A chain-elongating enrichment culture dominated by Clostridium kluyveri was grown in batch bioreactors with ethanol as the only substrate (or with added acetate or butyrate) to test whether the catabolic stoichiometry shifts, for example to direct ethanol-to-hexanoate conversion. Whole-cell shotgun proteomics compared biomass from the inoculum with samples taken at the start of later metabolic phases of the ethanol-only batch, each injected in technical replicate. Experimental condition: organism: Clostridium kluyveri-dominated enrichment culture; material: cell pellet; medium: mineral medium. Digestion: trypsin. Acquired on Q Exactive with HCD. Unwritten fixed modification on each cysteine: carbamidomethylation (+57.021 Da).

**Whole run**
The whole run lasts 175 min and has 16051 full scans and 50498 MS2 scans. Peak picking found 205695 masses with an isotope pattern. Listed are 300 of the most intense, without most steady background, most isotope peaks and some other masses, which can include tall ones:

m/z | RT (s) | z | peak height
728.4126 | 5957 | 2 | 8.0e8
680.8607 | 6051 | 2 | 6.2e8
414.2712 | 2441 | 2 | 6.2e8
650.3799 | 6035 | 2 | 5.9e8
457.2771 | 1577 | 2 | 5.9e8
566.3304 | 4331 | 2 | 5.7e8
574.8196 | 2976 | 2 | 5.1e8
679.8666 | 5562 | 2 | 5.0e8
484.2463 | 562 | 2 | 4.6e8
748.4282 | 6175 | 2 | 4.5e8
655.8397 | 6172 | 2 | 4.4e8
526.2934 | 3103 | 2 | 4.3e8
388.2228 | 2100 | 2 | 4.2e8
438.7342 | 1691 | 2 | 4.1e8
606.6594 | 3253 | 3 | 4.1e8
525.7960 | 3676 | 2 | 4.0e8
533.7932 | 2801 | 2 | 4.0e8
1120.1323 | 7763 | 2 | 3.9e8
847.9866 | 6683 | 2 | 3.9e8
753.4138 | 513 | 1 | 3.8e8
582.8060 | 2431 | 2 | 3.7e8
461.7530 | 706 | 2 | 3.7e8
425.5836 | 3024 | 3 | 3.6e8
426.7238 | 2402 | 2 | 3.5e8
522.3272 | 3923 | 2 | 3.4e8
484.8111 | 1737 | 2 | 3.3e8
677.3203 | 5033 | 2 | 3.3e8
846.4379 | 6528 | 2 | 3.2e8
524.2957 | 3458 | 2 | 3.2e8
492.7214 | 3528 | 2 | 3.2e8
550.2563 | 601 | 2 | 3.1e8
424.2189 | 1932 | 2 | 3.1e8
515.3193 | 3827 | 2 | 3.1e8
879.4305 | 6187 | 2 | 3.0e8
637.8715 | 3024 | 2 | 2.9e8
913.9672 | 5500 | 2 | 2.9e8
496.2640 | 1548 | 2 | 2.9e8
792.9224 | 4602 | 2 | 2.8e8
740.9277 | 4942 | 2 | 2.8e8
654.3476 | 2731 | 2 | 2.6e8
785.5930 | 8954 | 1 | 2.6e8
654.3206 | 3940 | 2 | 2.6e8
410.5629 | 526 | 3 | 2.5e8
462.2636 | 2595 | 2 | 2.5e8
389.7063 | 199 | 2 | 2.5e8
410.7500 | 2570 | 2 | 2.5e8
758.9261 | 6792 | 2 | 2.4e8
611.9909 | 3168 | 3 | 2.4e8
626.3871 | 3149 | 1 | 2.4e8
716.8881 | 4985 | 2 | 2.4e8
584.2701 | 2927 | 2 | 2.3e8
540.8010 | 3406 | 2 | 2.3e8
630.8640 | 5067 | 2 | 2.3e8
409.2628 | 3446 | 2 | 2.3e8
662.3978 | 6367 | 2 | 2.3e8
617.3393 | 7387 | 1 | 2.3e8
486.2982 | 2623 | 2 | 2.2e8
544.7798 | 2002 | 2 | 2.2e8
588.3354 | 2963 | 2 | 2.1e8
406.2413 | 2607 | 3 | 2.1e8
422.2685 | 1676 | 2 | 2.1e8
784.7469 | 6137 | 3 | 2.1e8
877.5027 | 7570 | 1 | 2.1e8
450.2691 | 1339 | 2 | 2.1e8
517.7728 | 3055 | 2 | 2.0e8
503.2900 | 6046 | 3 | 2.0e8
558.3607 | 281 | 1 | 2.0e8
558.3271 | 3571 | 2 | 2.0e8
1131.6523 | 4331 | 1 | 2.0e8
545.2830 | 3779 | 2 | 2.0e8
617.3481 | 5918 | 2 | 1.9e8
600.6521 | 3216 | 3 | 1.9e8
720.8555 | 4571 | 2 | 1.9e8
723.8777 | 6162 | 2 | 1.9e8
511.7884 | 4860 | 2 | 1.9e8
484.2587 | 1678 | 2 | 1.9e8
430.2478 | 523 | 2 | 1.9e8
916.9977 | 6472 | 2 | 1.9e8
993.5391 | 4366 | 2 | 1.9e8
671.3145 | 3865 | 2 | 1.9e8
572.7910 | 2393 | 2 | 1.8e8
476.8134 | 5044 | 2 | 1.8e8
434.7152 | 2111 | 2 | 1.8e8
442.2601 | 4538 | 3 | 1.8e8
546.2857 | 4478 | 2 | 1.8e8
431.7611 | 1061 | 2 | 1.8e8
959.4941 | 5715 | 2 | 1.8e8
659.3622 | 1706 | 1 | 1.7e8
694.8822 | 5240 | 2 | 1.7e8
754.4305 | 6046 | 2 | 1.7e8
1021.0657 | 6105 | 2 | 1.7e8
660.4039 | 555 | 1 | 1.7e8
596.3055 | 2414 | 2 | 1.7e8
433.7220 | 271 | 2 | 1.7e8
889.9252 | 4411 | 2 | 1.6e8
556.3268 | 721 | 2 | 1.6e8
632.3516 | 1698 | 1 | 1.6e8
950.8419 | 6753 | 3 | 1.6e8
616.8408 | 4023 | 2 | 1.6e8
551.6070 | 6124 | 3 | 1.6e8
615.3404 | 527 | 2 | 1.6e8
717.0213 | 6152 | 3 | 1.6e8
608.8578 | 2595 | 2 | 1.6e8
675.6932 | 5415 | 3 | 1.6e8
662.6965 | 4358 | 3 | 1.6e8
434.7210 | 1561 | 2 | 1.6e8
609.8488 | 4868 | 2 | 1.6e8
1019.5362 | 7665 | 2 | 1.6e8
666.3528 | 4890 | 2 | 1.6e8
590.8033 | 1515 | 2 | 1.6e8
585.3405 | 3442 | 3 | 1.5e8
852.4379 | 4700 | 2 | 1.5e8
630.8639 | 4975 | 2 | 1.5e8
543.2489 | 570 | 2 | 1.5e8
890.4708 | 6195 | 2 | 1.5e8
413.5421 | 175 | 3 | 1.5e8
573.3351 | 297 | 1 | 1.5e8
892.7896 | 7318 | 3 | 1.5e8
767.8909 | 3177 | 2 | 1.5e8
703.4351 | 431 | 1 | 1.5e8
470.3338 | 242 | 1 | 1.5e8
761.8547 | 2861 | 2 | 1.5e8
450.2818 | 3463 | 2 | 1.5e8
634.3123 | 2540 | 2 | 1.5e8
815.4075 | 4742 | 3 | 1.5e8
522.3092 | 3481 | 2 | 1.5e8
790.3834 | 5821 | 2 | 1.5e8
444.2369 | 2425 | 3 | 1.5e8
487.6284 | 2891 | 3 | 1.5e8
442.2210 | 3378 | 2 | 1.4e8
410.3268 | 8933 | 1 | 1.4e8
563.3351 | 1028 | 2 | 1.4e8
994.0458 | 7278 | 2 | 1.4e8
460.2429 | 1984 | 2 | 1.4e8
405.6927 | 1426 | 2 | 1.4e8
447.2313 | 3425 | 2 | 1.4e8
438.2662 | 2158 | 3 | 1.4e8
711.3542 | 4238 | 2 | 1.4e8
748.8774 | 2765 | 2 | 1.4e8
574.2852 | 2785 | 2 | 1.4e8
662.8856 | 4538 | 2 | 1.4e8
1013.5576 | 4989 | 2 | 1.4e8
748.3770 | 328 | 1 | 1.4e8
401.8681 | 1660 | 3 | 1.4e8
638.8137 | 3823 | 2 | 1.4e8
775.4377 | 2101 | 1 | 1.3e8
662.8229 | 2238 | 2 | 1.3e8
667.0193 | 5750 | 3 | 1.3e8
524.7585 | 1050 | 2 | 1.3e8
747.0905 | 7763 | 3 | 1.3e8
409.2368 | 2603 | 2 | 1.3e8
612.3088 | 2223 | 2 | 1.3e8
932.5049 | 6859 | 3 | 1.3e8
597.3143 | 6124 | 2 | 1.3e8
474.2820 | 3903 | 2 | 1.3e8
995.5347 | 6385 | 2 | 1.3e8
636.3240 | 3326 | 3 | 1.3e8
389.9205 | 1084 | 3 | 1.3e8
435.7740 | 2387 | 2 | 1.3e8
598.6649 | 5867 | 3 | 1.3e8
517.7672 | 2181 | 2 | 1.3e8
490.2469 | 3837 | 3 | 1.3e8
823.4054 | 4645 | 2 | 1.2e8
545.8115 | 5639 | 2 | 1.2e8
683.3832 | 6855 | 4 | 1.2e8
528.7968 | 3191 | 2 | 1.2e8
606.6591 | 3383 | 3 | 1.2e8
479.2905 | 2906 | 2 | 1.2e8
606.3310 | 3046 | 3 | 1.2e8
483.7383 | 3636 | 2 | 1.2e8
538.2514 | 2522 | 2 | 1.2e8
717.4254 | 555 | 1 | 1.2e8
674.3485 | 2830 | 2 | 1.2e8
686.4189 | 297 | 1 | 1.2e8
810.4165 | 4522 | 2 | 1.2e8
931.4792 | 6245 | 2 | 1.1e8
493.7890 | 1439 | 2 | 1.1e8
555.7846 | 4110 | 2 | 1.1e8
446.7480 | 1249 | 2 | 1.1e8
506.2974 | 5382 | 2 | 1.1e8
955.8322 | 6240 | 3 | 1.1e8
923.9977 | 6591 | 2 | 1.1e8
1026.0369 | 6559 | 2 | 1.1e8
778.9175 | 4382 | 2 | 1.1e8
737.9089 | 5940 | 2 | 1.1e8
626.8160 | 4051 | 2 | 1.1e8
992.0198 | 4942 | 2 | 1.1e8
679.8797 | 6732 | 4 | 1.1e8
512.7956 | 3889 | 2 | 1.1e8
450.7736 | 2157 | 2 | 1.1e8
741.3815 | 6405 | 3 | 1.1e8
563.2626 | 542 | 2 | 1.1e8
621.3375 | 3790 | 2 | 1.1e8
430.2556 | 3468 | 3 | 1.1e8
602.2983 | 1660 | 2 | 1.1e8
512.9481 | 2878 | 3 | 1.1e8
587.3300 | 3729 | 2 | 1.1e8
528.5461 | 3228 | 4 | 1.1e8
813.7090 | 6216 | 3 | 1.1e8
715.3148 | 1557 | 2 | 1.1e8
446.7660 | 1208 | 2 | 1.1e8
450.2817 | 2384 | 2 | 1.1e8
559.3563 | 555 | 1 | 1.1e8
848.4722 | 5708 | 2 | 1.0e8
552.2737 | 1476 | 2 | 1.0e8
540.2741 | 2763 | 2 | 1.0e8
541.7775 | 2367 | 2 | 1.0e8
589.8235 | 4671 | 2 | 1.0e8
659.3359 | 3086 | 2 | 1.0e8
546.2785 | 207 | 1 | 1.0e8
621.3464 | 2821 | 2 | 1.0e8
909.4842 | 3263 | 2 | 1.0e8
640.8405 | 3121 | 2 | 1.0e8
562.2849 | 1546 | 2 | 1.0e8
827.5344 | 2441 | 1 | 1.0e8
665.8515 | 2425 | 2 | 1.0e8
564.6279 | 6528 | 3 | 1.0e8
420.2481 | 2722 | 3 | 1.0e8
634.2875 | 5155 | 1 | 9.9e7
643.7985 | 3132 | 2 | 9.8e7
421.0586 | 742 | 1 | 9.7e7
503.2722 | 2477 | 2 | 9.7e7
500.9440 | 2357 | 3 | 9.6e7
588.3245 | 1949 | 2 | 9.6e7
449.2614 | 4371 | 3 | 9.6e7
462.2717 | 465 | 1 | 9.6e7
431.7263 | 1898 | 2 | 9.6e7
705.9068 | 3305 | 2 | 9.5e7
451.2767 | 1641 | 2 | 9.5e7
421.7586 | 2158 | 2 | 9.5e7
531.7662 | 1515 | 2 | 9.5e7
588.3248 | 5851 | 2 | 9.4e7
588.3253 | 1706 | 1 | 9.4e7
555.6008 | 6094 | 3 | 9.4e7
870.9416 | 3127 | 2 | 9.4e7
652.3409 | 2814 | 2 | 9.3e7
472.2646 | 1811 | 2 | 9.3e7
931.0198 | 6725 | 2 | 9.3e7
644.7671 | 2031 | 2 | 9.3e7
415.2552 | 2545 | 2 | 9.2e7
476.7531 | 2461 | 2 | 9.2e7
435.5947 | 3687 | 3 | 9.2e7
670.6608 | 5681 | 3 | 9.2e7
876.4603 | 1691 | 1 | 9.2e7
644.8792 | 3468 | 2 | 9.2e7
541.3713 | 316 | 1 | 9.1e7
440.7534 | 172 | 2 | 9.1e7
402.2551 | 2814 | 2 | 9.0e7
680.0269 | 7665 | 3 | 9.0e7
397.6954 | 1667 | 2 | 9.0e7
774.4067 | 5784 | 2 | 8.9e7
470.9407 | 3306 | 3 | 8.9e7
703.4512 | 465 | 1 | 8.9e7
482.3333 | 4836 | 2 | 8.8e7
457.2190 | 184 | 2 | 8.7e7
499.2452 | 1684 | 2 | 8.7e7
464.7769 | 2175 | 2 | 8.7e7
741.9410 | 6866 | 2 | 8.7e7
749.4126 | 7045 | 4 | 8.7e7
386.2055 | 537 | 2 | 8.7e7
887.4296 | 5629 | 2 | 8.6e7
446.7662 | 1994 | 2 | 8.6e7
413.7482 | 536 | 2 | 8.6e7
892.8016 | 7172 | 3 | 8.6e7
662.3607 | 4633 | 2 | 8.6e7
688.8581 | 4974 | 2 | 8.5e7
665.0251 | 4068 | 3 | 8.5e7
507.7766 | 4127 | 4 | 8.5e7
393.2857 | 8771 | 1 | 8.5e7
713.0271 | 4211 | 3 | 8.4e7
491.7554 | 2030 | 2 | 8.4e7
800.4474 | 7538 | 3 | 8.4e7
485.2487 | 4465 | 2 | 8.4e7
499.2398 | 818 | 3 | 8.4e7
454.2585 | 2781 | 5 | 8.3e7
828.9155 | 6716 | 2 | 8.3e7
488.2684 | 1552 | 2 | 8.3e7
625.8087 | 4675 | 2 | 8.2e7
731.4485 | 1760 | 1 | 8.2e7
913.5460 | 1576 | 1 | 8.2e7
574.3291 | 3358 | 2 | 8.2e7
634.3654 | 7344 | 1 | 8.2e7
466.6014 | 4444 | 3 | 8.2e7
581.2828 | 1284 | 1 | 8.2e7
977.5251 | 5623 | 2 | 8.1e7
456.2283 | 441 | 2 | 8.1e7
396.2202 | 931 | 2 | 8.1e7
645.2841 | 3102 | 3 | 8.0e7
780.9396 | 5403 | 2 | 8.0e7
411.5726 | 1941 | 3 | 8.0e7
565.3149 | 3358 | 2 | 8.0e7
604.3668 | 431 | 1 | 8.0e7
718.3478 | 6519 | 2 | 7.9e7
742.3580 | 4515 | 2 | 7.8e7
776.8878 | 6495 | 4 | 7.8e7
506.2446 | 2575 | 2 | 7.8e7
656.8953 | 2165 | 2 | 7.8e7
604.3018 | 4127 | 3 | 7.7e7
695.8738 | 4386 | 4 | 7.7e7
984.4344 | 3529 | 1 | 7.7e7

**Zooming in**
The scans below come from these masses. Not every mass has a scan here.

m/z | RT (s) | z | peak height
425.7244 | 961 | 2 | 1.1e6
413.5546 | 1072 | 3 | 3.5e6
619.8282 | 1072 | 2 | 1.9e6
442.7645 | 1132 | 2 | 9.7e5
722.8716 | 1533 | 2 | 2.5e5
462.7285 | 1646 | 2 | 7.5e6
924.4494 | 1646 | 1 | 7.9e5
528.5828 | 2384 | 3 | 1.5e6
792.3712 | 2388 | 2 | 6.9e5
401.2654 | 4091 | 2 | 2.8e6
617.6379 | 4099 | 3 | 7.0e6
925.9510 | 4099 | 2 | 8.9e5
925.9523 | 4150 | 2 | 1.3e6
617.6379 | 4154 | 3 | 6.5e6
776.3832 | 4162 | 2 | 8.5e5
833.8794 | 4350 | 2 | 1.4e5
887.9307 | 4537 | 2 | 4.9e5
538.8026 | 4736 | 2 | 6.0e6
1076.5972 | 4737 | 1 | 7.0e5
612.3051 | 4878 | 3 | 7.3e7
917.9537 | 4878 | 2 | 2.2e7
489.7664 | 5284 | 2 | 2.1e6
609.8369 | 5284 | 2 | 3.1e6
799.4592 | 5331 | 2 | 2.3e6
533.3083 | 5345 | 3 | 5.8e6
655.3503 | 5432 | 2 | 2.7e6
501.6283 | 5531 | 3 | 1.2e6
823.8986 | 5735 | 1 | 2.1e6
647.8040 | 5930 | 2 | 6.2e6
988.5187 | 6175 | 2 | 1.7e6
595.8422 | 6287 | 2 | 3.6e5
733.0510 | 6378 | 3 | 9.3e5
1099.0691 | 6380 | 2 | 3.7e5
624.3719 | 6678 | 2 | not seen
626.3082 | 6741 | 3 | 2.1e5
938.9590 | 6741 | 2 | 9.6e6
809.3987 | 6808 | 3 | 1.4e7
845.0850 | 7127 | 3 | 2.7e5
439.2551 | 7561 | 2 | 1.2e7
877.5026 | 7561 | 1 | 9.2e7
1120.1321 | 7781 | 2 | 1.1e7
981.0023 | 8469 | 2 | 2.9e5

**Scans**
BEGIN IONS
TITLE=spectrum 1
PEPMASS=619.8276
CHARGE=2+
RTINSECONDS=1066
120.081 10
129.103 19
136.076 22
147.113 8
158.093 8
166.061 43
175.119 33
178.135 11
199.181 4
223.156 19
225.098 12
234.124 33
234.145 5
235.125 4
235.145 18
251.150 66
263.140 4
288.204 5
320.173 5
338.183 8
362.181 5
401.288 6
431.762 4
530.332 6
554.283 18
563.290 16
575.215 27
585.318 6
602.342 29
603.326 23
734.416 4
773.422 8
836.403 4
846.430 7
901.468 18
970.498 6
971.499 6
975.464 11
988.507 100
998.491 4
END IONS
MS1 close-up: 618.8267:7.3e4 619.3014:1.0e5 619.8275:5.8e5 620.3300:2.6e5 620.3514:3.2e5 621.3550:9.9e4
Peptide matches:
* IHSQNEEIIR [99%]
What each peak is:
988.507 → y8+
251.150 → b2+
175.119 → y1+
223.156 → a2+
554.283 → y9-H2O++
901.468 → y7+
563.290 → y9++
225.098 → internal HS
773.422 → y6+
158.093 → y1-NH3+
338.183 → b3+
971.499 → y8-H2O+ 13C
401.288 → y3+
530.332 → y4+
970.498 → y8-H2O+
320.173 → b3-H2O+
288.204 → y2+

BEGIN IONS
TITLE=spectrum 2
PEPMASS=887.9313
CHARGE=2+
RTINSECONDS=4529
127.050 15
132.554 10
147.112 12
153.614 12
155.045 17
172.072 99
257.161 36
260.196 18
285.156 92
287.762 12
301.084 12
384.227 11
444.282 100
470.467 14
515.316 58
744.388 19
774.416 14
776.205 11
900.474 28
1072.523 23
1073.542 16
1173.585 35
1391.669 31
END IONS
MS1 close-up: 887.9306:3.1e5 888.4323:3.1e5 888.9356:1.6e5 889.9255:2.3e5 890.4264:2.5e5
Peptide matches:
* GNIVSMTGDGVNDAPSLK [99%]
What each peak is:
444.282 → y4+
172.072 → b2+
285.156 → b3+
515.316 → y5+
257.161 → a3+
1173.585 → y12+
1391.669 → y14+
900.474 → y9+
1072.523 → y11+
744.388 → y7+
260.196 → y2+
155.045 → b2-NH3+
147.112 → y1+
384.227 → b4+

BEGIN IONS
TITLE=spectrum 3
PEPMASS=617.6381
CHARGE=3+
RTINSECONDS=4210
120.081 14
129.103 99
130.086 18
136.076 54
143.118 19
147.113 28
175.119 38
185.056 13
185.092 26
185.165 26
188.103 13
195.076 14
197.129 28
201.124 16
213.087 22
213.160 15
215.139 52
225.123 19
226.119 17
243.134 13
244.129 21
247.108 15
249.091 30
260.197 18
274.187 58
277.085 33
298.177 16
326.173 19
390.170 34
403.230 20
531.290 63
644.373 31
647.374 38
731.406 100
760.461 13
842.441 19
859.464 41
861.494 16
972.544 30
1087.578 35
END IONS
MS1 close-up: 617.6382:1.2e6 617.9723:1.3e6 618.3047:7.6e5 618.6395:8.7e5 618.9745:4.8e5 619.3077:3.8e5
Peptide matches:
* M(ox)EIMDKDLQSIQEVR [99%]
What each peak is:
731.406 → y6+
531.290 → y4+
274.187 → y2+
215.139 → internal EI-CO
859.464 → y7+
175.119 → y1+
1087.578 → y9+
390.170 → b3+
277.085 → b2+
644.373 → y5+
972.544 → y8+
249.091 → a2+
213.087 → b2-CH4SO+
244.129 → internal DK
403.230 → y3+
225.123 → internal EI-H2O
842.441 → y7-NH3+
326.173 → b3-CH4SO+
201.124 → internal SI
243.134 → internal EI

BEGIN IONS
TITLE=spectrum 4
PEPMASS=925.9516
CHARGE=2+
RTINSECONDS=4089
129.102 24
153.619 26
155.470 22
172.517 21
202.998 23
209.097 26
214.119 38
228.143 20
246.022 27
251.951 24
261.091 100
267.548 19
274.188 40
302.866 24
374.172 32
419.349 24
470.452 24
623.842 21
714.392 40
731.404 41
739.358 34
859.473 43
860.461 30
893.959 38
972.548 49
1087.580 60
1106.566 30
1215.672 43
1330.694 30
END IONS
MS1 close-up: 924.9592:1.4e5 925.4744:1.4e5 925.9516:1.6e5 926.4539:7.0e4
Same neutral mass as scan 3, at another charge, but 2 min earlier. A modification may sit on another residue here, which would move the fragments between the two sites. Shared peaks include scan 3's y2+, y6+, y7+, y8+ and y9+.
Peptide matches:
* MEIM(ox)DKDLQSIQEVR [99%]
What each peak is:
261.091 → b2+
1087.580 → y9+
972.548 → y8+
1215.672 → y10+
859.473 → y7+
731.404 → y6+
274.188 → y2+
893.959 → p-CH4SO++
374.172 → b3+
1330.694 → y11+

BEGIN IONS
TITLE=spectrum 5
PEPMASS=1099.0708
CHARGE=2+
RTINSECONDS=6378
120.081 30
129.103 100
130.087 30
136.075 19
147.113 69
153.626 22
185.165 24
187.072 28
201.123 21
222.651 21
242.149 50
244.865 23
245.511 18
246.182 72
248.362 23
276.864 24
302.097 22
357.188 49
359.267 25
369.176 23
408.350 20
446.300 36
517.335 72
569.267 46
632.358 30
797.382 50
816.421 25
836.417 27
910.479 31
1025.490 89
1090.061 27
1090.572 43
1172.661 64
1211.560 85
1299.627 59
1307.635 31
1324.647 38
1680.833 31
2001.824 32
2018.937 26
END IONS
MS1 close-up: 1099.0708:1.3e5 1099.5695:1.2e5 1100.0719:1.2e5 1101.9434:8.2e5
Peptide matches:
* EARPDLDIDGELQLDASLVK [99%]
What each peak is:
129.103 → y1-H2O+
1025.490 → b9+
1211.560 → b11+
246.182 → y2+
517.335 → y5+
147.113 → y1+
1172.661 → y11+
242.149 → internal LQ
797.382 → b7+
357.188 → b3+
569.267 → b5+
1090.572 → p-NH3++
1324.647 → b12+
446.300 → y4+
1307.635 → b12-NH3+
910.479 → b8+
1680.833 → b15+
632.358 → y6+
130.087 → y1-NH3+
187.072 → internal GE
1090.061 → p-H2O++
359.267 → y3+
302.097 → internal DGE
201.123 → internal SL

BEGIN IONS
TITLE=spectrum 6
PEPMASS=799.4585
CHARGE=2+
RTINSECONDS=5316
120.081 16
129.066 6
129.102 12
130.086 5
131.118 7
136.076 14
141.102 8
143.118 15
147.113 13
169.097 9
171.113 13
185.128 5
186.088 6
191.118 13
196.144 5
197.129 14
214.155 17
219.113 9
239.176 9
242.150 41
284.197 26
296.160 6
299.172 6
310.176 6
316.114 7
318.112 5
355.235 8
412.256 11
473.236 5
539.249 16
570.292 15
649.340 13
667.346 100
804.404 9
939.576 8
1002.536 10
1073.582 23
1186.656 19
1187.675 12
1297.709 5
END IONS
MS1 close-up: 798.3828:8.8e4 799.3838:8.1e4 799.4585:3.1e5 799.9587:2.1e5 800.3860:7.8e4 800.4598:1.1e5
Peptide matches:
* GLIQIAVVHPPYYK [99%]
What each peak is:
667.346 → y5+
242.150 → internal IQ
284.197 → b3+
1073.582 → y9+
1186.656 → y10+
214.155 → internal IQ-CO
570.292 → y4+
143.118 → a2+
136.076 → imm. Y
171.113 → b2+
147.113 → y1+
129.102 → y1-H2O+
412.256 → b4+
1002.536 → y8+
804.404 → y6+
355.235 → internal LIQ
310.176 → y2+
473.236 → y3+
185.128 → internal IA
130.086 → y1-NH3+

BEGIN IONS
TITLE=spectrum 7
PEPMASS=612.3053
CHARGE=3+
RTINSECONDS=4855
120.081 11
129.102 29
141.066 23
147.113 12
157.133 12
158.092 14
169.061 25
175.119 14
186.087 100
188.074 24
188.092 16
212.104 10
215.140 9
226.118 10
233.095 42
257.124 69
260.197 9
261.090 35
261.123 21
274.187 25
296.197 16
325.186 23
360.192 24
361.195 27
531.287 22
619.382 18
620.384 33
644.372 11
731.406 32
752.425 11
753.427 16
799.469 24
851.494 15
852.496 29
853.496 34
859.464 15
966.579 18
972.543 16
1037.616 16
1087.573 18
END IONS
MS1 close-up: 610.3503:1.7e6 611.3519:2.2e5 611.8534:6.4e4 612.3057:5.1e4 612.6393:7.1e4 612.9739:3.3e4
Relative to scan 4, this peptide measures about 15.99 Da lighter. The peaks in common include scan 4's b2+, y2+, y6+, y7+, y8+ and y9+.
Peptide matches:
* MEIMDKDLQSIQEVR [99%]
What each peak is:
233.095 → a2+
261.090 → b2+
731.406 → y6+
274.187 → y2+
531.287 → y4+
1087.573 → y9+
972.543 → y8+
859.464 → y7+
158.092 → y1-NH3+
175.119 → y1+
644.372 → y5+

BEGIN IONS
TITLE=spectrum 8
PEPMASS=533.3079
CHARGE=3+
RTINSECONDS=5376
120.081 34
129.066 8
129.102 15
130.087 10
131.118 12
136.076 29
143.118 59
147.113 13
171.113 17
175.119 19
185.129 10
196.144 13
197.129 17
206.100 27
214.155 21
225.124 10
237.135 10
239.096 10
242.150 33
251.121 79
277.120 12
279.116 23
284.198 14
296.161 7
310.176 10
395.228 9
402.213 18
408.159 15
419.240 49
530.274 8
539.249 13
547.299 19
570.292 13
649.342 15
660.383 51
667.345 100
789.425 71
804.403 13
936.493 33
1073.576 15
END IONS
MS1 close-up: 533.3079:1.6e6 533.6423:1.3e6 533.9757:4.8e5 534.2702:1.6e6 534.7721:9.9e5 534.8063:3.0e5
Same neutral mass as scan 6, at another charge. The peaks in common include scan 6's b2+, b3+, y1+, y2+, y4+, y5+, y6+ and y9+.
Peptide matches:
* GLIQIAVVHPPYYK [99%]
What each peak is:
667.345 → y5+
143.118 → a2+
136.076 → imm. Y
171.113 → b2+
1073.576 → y9+
129.102 → y1-H2O+
284.198 → b3+
570.292 → y4+
804.403 → y6+
147.113 → y1+
310.176 → y2+
130.087 → y1-NH3+
395.228 → b4-NH3+

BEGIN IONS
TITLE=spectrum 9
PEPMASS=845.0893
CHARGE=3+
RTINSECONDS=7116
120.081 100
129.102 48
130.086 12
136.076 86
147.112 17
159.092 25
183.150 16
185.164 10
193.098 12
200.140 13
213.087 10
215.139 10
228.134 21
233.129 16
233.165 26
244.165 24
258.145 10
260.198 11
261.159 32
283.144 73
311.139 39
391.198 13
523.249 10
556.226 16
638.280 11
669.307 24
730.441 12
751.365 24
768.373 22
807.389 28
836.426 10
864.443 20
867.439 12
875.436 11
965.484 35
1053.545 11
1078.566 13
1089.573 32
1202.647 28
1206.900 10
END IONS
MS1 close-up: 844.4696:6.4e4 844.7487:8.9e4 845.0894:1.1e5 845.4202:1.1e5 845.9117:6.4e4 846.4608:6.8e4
Peptide matches:
* FYIGYEEKEPLAEIVLDDFNK at M+1 [90%]
What each peak is:
120.081 → imm. F
136.076 → imm. Y
283.144 → a2+
129.102 → y1-H2O+
311.139 → b2+
261.159 → y2+
751.365 → y6+
147.112 → y1+
391.198 → y3-NH3+
130.086 → y1-NH3+
638.280 → y5+
258.145 → internal EK
523.249 → y4+

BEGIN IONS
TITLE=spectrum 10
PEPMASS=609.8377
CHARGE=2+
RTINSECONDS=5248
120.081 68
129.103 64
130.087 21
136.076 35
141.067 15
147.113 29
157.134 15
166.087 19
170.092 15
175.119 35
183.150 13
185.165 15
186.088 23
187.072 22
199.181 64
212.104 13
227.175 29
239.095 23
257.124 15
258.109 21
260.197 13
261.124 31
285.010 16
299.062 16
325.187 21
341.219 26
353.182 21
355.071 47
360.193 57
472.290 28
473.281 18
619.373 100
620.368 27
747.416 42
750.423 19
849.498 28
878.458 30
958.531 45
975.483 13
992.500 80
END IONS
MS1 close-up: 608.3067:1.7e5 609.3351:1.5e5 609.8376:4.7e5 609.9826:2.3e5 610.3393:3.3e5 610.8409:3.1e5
Peptide matches:
* ILNMQFSPIR [99%]
What each peak is:
992.500 → y8+
120.081 → imm. F
199.181 → a2+
747.416 → y6+
175.119 → y1+
878.458 → y7+
227.175 → b2+
472.290 → y4+
341.219 → b3+

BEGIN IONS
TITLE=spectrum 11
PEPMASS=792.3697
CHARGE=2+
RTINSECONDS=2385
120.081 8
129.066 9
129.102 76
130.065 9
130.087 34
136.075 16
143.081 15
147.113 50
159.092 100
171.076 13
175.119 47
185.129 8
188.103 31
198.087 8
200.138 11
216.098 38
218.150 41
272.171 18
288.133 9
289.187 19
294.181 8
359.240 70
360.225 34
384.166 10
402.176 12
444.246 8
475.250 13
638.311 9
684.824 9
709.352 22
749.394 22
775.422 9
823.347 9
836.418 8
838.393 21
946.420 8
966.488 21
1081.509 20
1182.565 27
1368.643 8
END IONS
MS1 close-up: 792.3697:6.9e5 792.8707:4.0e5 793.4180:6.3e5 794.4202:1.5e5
Peptide matches:
* NTWTDKQ(deam)AYDAAAK [99%]
What each peak is:
159.092 → imm. W
129.102 → y1-H2O+
147.113 → y1+
218.150 → y2+
216.098 → b2+
130.087 → y1-NH3+
360.225 → y4+
188.103 → a2+
1182.565 → y11+
709.352 → y7+
838.393 → y8+
966.488 → y9+
1081.509 → y10+
289.187 → y3+
136.075 → imm. Y
143.081 → internal AA
475.250 → y5+
402.176 → b3+
200.138 → y2-H2O+
384.166 → b3-H2O+
638.311 → y6+
684.824 → y12++
288.133 → internal TW
946.420 → b8+
198.087 → b2-H2O+
1368.643 → y12+

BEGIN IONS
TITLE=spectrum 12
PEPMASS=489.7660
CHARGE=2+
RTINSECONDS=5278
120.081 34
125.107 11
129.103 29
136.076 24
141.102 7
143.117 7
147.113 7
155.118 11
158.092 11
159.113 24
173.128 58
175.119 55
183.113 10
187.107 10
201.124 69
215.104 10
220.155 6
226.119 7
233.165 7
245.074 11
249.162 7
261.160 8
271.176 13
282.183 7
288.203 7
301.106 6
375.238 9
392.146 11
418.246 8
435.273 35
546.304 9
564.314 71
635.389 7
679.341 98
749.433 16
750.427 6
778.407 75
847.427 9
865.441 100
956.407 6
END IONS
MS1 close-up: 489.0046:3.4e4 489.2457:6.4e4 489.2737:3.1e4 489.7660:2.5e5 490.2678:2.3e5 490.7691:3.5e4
Peptide matches:
* LSVDEFLR [99%]
What each peak is:
865.441 → y7+
679.341 → y5+
778.407 → y6+
564.314 → y4+
201.124 → b2+
173.128 → a2+
175.119 → y1+
435.273 → y3+
120.081 → imm. F
159.113 → internal SV-CO
271.176 → y2-NH3+
158.092 → y1-NH3+
392.146 → internal DEF
183.113 → b2-H2O+
187.107 → internal SV
215.104 → internal VD
546.304 → y4-H2O+
847.427 → y7-H2O+
418.246 → y3-NH3+
261.160 → internal FL
288.203 → y2+
282.183 → b3-H2O+
233.165 → internal FL-CO

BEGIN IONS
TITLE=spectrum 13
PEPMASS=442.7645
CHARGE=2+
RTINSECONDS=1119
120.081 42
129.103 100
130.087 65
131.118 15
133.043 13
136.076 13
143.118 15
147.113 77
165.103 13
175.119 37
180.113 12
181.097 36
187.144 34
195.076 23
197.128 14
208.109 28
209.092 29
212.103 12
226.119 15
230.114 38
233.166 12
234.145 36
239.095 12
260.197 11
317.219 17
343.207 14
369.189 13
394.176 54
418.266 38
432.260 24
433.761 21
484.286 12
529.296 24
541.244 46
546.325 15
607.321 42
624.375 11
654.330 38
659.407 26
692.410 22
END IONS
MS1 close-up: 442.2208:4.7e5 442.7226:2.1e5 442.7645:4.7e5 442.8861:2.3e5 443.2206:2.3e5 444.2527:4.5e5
Peptide matches:
* QPLQTGIK [99%]
What each peak is:
129.103 → y1-H2O+
147.113 → y1+
130.087 → y1-NH3+
607.321 → b6-H2O+
418.266 → y4+
209.092 → b2-NH3+
208.109 → b2-H2O+
659.407 → y6+
529.296 → y5-NH3+
433.761 → p-H2O++
317.219 → y3+
546.325 → y5+
226.119 → b2+
260.197 → y2+

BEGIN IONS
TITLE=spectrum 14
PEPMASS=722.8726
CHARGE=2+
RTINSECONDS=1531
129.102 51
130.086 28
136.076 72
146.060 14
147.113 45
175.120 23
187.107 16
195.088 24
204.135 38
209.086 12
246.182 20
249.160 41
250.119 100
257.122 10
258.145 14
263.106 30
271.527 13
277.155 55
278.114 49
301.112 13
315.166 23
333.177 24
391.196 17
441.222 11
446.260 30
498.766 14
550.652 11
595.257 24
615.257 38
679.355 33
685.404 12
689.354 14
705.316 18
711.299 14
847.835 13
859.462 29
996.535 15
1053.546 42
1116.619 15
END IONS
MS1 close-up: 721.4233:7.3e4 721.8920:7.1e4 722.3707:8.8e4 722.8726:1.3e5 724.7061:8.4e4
Peptide matches:
* NYIGHGISNQNVK at M+1 [99%]
What each peak is:
250.119 → a2+
136.076 → imm. Y
277.155 → internal YI
129.102 → y1-H2O+
278.114 → b2+
147.113 → y1+
1053.546 → y10+
249.160 → internal YI-CO
859.462 → y8+
130.086 → y1-NH3+
195.088 → internal GH
315.166 → internal ISN
246.182 → y2+
391.196 → b3+
996.535 → y9+
258.145 → internal GIS
498.766 → y9++
689.354 → y6+

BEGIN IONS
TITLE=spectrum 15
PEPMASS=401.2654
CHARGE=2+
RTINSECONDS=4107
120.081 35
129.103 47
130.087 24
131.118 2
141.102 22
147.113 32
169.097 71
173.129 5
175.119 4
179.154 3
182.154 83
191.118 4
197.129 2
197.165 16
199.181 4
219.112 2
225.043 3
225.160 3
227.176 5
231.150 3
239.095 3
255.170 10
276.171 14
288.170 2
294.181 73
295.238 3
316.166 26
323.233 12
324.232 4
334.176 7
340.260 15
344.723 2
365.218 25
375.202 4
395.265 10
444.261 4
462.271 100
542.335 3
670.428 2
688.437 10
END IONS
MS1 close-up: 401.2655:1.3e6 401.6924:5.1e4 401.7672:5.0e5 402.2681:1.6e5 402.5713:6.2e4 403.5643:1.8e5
Peptide matches:
* ILIPAFK [99%]
What each peak is:
462.271 → y4+
294.181 → y2+
169.097 → internal PA
129.103 → y1-H2O+
120.081 → imm. F
147.113 → y1+
316.166 → internal PAF
365.218 → y3+
130.087 → y1-NH3+
141.102 → internal PA-CO
340.260 → b3+
276.171 → y2-H2O+
688.437 → y6+
395.265 → internal LIPA
227.176 → b2+
191.118 → internal AF-CO
444.261 → y4-H2O+
199.181 → a2+
219.112 → internal AF
344.723 → y6++

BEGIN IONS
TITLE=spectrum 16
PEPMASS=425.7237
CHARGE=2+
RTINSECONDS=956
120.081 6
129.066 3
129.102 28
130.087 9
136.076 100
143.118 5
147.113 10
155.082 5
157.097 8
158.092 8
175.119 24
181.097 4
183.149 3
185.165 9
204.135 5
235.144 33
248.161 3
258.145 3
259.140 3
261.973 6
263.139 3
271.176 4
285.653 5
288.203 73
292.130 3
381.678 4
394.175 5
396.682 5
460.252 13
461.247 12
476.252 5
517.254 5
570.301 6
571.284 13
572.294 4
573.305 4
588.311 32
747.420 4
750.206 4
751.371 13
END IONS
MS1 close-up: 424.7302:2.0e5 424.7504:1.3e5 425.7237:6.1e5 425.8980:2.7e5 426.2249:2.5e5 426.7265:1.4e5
Peptide matches:
* VYQGDLR [98%]
What each peak is:
136.076 → imm. Y
288.203 → y2+
235.144 → a2+
588.311 → y5+
175.119 → y1+
751.371 → y6+
460.252 → y4+
571.284 → y5-NH3+
158.092 → y1-NH3+
570.301 → y5-H2O+
285.653 → y5-H2O++
271.176 → y2-NH3+
263.139 → b2+
292.130 → internal YQ

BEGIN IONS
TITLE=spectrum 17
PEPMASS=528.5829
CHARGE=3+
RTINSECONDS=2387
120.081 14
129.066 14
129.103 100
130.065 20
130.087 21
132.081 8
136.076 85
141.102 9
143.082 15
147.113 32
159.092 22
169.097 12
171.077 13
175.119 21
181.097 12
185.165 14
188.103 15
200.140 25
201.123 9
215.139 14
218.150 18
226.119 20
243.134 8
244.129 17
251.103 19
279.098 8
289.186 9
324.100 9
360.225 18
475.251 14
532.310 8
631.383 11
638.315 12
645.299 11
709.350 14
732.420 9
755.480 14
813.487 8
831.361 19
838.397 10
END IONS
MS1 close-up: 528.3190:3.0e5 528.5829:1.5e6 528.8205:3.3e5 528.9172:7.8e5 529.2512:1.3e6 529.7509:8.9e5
The same neutral mass as scan 11, at another charge and at about the same time. The peaks in common include that scan's y1+, y2+, y3+, y4+, y5+, y6+, y7+ and y8+.
Peptide matches:
* NTWTDKQ(deam)AYDAAAK [60%]
* N(deam)TWTDKQAYDAAAK [35%]
Same sequence; the site is what is uncertain.
What each peak is under the best match:
129.103 → y1-H2O+
136.076 → imm. Y
147.113 → y1+
200.140 → y2-H2O+
159.092 → imm. W
130.087 → y1-NH3+
360.225 → y4+
218.150 → y2+
188.103 → a2+
709.350 → y7+
475.251 → y5+
638.315 → y6+
838.397 → y8+
201.123 → y2-NH3+
289.186 → y3+

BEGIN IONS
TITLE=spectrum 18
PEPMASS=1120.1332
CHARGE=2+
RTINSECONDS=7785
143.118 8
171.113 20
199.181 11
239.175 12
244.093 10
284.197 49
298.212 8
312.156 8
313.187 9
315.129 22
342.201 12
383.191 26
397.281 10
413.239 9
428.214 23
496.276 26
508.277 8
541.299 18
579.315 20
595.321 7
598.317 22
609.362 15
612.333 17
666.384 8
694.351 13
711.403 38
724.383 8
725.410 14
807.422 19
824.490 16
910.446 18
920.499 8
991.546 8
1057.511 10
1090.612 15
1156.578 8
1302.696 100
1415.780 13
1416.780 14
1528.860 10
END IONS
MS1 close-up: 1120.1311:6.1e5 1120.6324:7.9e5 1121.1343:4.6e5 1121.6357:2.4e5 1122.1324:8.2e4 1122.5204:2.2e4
Peptide matches:
* VALIDQALIPDVAILDADFVK [99%]
What each peak is:
1302.696 → y12+
284.197 → b3+
711.403 → b7+
383.191 → internal PDVA
496.276 → internal PDVAI
428.214 → internal IDQA
315.129 → internal DQA
171.113 → b2+
579.315 → y5+
807.422 → y7+
824.490 → b8+
1090.612 → y10+
609.362 → internal PDVAIL
1416.780 → y13+ 13C
1415.780 → y13+
342.201 → internal LID
1528.860 → y14+
244.093 → internal DQ
397.281 → b4+
313.187 → internal QAL
413.239 → internal ALID
298.212 → internal ALI
312.156 → internal PDV
143.118 → a2+
991.546 → y9+
920.499 → y8+
508.277 → y4+

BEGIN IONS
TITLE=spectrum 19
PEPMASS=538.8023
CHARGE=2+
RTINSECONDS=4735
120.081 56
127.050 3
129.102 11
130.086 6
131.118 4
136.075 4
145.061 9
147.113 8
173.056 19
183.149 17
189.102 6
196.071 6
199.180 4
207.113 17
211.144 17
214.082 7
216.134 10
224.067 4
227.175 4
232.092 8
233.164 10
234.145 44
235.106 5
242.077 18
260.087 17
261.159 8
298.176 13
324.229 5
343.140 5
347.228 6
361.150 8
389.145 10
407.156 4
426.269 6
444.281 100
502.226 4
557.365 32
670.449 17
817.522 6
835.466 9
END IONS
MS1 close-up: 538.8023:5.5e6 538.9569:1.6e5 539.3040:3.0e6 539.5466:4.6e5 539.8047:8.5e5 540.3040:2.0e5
Peptide matches:
* DGSFIIPISK [99%]
What each peak is:
444.281 → y4+
120.081 → imm. F
234.145 → y2+
557.365 → y5+
173.056 → b2+
242.077 → b3-H2O+
183.149 → internal IP-CO
207.113 → internal SF-CO
211.144 → internal IP
670.449 → y6+
260.087 → b3+
298.176 → internal PIS
129.102 → y1-H2O+
233.164 → internal FI-CO
389.145 → b4-H2O+
216.134 → y2-H2O+
145.061 → a2+
232.092 → a3+
147.113 → y1+
261.159 → internal FI
347.228 → y3+
817.522 → y7+
426.269 → y4-H2O+
130.086 → y1-NH3+
235.106 → internal SF
324.229 → internal IIP
407.156 → b4+
199.180 → internal II-CO
502.226 → b5-H2O+
227.175 → internal II

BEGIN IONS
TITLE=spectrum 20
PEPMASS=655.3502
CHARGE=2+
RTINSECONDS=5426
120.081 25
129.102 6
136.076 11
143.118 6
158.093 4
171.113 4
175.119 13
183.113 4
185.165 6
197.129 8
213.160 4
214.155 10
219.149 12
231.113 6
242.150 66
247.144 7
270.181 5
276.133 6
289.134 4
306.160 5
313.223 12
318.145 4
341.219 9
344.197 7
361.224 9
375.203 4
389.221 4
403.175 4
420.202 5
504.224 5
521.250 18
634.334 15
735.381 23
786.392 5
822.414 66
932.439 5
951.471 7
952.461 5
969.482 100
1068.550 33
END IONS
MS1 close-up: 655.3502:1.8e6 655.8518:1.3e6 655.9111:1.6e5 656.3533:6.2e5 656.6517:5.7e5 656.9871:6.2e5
Peptide matches:
* AGIVFSTITNMR [99%]
What each peak is:
969.482 → y8+
242.150 → b3+
822.414 → y7+
1068.550 → y9+
120.081 → imm. F
735.381 → y6+
521.250 → y4+
634.334 → y5+
175.119 → y1+
313.223 → a4+
219.149 → internal VF-CO
214.155 → a3+
341.219 → b4+
247.144 → internal VF
951.471 → y8-H2O+
185.165 → internal IV-CO
143.118 → internal GI-CO
306.160 → y2+
420.202 → y3+
270.181 → internal GIV
952.461 → y8-NH3+
504.224 → y4-NH3+
171.113 → internal GI
213.160 → internal IV
403.175 → y3-NH3+
289.134 → y2-NH3+
158.093 → y1-NH3+

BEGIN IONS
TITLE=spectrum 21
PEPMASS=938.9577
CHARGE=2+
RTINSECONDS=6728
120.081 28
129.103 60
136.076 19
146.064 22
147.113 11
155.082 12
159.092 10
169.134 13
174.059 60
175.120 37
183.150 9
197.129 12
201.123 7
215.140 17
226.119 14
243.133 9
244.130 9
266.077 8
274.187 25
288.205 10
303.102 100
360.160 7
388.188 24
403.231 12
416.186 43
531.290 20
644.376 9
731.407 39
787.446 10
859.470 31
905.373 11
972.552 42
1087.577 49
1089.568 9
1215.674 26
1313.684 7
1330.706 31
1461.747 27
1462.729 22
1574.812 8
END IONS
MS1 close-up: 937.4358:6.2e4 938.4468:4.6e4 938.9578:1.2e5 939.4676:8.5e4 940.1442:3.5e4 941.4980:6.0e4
Against scan 7, the neutral mass is about 42.01 Da heavier. Shared peaks include scan 7's y1+, y2+, y4+, y5+, y6+, y7+, y8+ and y9+. Shifted by that mass: scan 7's b2+ to 303.102.
Peptide matches:
* (ac)-MEIMDKDLQSIQEVR [99%]
What each peak is:
303.102 → b2+
174.059 → b1+
1087.577 → y9+
416.186 → b3+
972.552 → y8+
731.407 → y6+
175.120 → y1+
1330.706 → y11+
859.470 → y7+
1461.747 → y12+
1215.674 → y10+
274.187 → y2+
388.188 → a3+
146.064 → a1+
531.290 → y4+
215.140 → internal EI-CO
403.231 → y3+
905.373 → b7+
244.130 → internal DK
243.133 → internal EI
644.376 → y5+
1574.812 → y13+
360.160 → internal IMD
201.123 → internal SI
1313.684 → y11-NH3+

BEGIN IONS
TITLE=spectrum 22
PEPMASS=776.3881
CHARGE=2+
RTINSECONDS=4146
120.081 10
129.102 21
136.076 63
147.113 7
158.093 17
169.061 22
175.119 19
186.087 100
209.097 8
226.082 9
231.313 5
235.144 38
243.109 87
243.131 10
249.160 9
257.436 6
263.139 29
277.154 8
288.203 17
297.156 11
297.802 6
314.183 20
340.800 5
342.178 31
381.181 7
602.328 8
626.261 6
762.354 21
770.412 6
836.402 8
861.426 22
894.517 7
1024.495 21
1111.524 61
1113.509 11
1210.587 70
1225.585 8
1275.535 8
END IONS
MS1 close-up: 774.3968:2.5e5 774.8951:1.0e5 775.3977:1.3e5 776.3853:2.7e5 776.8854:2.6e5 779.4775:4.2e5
Peptide matches:
* NAGVVSYVCANEIR [90%]
What each peak is:
186.087 → b2+
243.109 → b3+
1210.587 → y10+
136.076 → imm. Y
1111.524 → y9+
235.144 → internal YV-CO
342.178 → b4+
263.139 → internal YV
169.061 → b2-NH3+
861.426 → y7+
1024.495 → y8+
762.354 → y6+
314.183 → a4+
175.119 → y1+
158.093 → a2+
288.203 → y2+
226.082 → b3-NH3+
602.328 → y5+

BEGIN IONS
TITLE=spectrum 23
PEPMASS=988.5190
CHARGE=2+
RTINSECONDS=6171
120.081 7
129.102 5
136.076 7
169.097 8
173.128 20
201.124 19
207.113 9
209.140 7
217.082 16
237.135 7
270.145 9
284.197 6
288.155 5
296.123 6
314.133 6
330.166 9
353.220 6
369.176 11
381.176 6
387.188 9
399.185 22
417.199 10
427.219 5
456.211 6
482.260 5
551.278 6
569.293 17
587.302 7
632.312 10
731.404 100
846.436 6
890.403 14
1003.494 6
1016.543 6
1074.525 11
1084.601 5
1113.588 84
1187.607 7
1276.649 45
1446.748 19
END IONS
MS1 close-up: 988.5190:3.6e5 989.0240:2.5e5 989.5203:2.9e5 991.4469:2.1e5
Peptide matches:
* SISEIGIYPAVDPLASTSR [99%]
What each peak is:
731.404 → y7+
1113.588 → y11+
1276.649 → y12+
399.185 → b4-H2O+
173.128 → a2+
1446.748 → y14+
201.124 → b2+
569.293 → b6-H2O+
217.082 → internal SE
417.199 → b4+
330.166 → internal ISE
270.145 → b3-H2O+
387.188 → internal SEIG
169.097 → internal PA
136.076 → imm. Y
587.302 → b6+
846.436 → y8+
284.197 → internal IGI
1016.543 → y10+
288.155 → b3+

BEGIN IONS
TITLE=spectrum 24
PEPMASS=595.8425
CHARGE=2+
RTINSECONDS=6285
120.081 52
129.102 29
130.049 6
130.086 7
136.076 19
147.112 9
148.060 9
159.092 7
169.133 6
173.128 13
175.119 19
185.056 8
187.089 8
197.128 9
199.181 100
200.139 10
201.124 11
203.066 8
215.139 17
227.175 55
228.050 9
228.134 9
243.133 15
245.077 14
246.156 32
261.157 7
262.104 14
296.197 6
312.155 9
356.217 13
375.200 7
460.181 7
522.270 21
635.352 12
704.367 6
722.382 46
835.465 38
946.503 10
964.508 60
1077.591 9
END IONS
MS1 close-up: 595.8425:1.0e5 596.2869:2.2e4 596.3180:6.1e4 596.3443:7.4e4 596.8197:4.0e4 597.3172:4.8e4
Peptide matches:
* LLELSLFEAR [99%]
What each peak is:
199.181 → a2+
964.508 → y8+
227.175 → b2+
120.081 → imm. F
722.382 → y6+
835.465 → y7+
246.156 → y2+
522.270 → y4+
175.119 → y1+
215.139 → internal LE-CO
243.133 → internal LE
173.128 → internal LS-CO
356.217 → b3+
635.352 → y5+
201.124 → internal LS
946.503 → y8-H2O+
1077.591 → y9+
375.200 → y3+
261.157 → internal LF
704.367 → y6-H2O+

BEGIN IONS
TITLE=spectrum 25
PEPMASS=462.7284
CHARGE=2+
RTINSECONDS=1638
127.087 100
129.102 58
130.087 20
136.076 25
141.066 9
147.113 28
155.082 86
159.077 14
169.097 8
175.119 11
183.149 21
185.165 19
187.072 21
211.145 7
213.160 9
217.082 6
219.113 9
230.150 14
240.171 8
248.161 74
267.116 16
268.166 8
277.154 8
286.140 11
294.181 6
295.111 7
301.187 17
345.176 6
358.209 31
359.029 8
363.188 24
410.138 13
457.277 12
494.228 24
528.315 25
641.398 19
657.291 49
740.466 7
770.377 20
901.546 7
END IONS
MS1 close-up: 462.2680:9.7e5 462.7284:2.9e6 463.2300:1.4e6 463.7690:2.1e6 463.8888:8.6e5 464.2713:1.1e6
Peptide matches:
* GPIYMDTK [99%]
What each peak is:
127.087 → a2+
155.082 → b2+
248.161 → y2+
129.102 → y1-H2O+
657.291 → y5+
147.113 → y1+
136.076 → imm. Y
363.188 → y3+
494.228 → y4+
183.149 → internal PI-CO
130.087 → y1-NH3+
770.377 → y6+
267.116 → internal YM-CO
230.150 → y2-H2O+
410.138 → internal YMD
268.166 → b3+
240.171 → a3+
277.154 → internal IY
211.145 → internal PI
295.111 → internal YM
345.176 → y3-H2O+
217.082 → internal DT

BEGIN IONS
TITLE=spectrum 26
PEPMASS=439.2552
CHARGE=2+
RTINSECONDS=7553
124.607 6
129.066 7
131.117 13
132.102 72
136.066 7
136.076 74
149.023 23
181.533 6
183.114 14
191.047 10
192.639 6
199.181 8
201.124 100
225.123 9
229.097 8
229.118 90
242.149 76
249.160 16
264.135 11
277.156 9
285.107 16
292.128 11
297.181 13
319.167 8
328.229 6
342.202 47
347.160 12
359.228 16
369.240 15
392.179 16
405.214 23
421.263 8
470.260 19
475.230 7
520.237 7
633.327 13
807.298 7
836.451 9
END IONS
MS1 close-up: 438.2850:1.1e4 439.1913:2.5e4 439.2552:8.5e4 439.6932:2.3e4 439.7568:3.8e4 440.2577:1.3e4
Peptide matches:
* DLLQYLL [90%]
What each peak is:
201.124 → a2+
229.118 → b2+
242.149 → internal LQ
136.076 → imm. Y
132.102 → y1+
342.202 → b3+
405.214 → internal LQY
470.260 → b4+
249.160 → internal YL-CO
633.327 → b5+
264.135 → internal QY-CO
292.128 → internal QY
277.156 → internal YL

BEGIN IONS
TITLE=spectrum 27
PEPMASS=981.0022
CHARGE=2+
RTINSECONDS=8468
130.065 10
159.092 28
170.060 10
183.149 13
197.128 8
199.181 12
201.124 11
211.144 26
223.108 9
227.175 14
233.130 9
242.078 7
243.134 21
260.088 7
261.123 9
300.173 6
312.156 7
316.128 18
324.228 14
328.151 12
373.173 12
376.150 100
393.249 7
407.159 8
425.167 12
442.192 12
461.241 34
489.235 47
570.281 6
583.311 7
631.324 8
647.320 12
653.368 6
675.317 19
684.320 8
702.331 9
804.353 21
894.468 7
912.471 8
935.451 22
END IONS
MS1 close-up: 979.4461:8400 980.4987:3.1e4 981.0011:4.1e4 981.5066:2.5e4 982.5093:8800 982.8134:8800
Peptide matches:
* GSDLESLPLIPYDIWEL at M+1 [90%]
What each peak is:
376.150 → internal PYD
489.235 → internal IPYD
159.092 → imm. W
935.451 → y7+
804.353 → internal PYDIWE
243.134 → y2-H2O+
675.317 → internal PYDIW
324.228 → internal LPL
373.173 → b4+
702.331 → b7+
684.320 → b7-H2O+
912.471 → b9+
260.088 → b3+
242.078 → b3-H2O+

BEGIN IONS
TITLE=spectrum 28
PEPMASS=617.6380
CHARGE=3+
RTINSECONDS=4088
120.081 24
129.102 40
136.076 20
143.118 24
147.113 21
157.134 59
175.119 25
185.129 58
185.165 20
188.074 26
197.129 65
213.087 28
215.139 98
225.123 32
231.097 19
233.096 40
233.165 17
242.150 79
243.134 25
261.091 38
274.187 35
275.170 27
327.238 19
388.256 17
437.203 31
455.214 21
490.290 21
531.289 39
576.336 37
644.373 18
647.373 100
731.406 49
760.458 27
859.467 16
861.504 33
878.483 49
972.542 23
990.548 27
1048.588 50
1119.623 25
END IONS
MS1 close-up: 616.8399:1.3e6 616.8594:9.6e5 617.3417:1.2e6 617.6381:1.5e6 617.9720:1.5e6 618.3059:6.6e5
Same precursor as scan 3, but 2 min earlier. A modification may sit on another residue here, which would move the fragments between the two sites. Recurring here: that scan's y1+, y2+, y4+, y5+, y6+, y7+ and y8+.
Peptide matches:
* MEIM(ox)DKDLQSIQEVR [99%]
What each peak is:
731.406 → y6+
233.096 → a2+
531.289 → y4+
261.091 → b2+
274.187 → y2+
175.119 → y1+
972.542 → y8+
644.373 → y5+
859.467 → y7+

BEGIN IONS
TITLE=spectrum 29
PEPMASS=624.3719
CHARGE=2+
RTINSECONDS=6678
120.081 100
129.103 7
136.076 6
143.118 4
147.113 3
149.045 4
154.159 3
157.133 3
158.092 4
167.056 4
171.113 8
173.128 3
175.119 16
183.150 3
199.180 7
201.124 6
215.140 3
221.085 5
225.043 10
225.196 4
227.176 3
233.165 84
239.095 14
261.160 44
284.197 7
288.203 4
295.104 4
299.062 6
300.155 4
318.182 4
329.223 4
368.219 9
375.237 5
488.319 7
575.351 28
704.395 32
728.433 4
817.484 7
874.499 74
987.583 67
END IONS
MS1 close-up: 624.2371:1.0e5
Peptide matches:
* FLLGLESLSLR [99%]
What each peak is:
120.081 → imm. F
233.165 → a2+
874.499 → y8+
987.583 → y9+
261.160 → b2+
704.395 → y6+
575.351 → y5+
175.119 → y1+
171.113 → internal LG
199.180 → internal LL-CO
817.484 → y7+
488.319 → y4+
284.197 → internal LLG
201.124 → internal SL
375.237 → y3+
143.118 → internal LG-CO
288.203 → y2+
158.092 → y1-NH3+
300.155 → internal GLE
227.176 → internal LL
173.128 → internal SL-CO

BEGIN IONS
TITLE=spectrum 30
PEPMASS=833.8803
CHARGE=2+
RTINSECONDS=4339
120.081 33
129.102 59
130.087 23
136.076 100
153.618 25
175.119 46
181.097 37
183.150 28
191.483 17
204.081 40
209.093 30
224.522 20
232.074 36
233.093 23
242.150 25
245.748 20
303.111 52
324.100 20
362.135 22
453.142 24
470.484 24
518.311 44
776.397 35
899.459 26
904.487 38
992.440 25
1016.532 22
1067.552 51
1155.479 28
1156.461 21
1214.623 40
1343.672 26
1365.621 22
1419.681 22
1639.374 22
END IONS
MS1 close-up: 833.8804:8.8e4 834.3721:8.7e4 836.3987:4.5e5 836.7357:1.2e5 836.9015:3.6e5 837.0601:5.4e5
Peptide matches:
* YCEFYKEEPFVR [99%]
What each peak is:
136.076 → imm. Y
1067.552 → y8+
175.119 → y1+
518.311 → y4+
1214.623 → y9+
904.487 → y7+
776.397 → y6+
120.081 → imm. F
1343.672 → y10+
453.142 → b3+
324.100 → b2+

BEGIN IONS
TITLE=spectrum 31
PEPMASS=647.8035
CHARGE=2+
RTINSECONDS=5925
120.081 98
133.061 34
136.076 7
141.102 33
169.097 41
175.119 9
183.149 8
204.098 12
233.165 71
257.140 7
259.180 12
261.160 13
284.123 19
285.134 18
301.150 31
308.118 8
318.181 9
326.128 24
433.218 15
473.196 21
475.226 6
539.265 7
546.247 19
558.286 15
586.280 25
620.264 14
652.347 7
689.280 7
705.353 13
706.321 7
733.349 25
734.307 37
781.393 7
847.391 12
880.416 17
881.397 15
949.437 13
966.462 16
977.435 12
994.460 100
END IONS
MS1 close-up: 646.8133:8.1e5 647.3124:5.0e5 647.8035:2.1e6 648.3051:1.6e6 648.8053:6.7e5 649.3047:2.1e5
Peptide matches:
* FIGMHFFNPAN [99%]
What each peak is:
994.460 → b8+
120.081 → imm. F
233.165 → a2+
169.097 → internal PA
133.061 → y1+
141.102 → internal PA-CO
301.150 → y3+
586.280 → b5+
733.349 → b6+
326.128 → internal GMH
473.196 → internal GMHF
546.247 → internal HFFN
284.123 → y3-NH3+
285.134 → internal HF
880.416 → b7+
966.462 → a8+
558.286 → a5+
705.353 → a6+
261.160 → b2+
204.098 → y2+
977.435 → y8+
318.181 → b3+
257.140 → internal HF-CO

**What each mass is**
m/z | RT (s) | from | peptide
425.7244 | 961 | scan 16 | VYQGDLR
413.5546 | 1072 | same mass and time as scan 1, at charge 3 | IHSQNEEIIR
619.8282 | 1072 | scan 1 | IHSQNEEIIR
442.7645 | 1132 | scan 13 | QPLQTGIK
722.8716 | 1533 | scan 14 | NYIGHGISNQNVK at M+1
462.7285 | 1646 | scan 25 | GPIYMDTK
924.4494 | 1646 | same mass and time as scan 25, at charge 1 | GPIYMDTK
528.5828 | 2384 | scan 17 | NTWTDKQ(deam)AYDAAAK (site uncertain)
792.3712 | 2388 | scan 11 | NTWTDKQ(deam)AYDAAAK
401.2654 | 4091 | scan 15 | ILIPAFK
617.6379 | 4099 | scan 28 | MEIM(ox)DKDLQSIQEVR
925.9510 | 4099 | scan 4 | MEIM(ox)DKDLQSIQEVR
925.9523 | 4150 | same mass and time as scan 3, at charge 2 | M(ox)EIMDKDLQSIQEVR
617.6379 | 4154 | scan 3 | M(ox)EIMDKDLQSIQEVR
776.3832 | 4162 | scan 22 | NAGVVSYVCANEIR
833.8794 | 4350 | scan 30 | YCEFYKEEPFVR
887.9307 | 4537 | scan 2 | GNIVSMTGDGVNDAPSLK
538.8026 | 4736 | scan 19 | DGSFIIPISK
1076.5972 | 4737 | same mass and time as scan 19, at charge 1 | DGSFIIPISK
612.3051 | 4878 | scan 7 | MEIMDKDLQSIQEVR
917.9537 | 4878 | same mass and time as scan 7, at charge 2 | MEIMDKDLQSIQEVR
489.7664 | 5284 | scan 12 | LSVDEFLR
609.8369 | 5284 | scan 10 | ILNMQFSPIR
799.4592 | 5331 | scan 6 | GLIQIAVVHPPYYK
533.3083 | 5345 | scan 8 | GLIQIAVVHPPYYK
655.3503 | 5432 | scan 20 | AGIVFSTITNMR
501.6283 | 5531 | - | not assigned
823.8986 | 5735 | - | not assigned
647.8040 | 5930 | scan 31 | FIGMHFFNPAN
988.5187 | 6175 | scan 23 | SISEIGIYPAVDPLASTSR
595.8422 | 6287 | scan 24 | LLELSLFEAR
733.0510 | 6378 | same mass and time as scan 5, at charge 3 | EARPDLDIDGELQLDASLVK
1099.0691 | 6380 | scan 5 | EARPDLDIDGELQLDASLVK
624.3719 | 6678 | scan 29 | FLLGLESLSLR
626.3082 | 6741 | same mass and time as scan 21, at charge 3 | (ac)-MEIMDKDLQSIQEVR
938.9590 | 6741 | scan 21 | (ac)-MEIMDKDLQSIQEVR
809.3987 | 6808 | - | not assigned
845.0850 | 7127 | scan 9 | FYIGYEEKEPLAEIVLDDFNK at M+1
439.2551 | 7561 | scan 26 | DLLQYLL
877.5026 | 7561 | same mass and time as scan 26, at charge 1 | DLLQYLL
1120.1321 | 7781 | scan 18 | VALIDQALIPDVAILDADFVK
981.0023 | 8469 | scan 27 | GSDLESLPLIPYDIWEL at M+1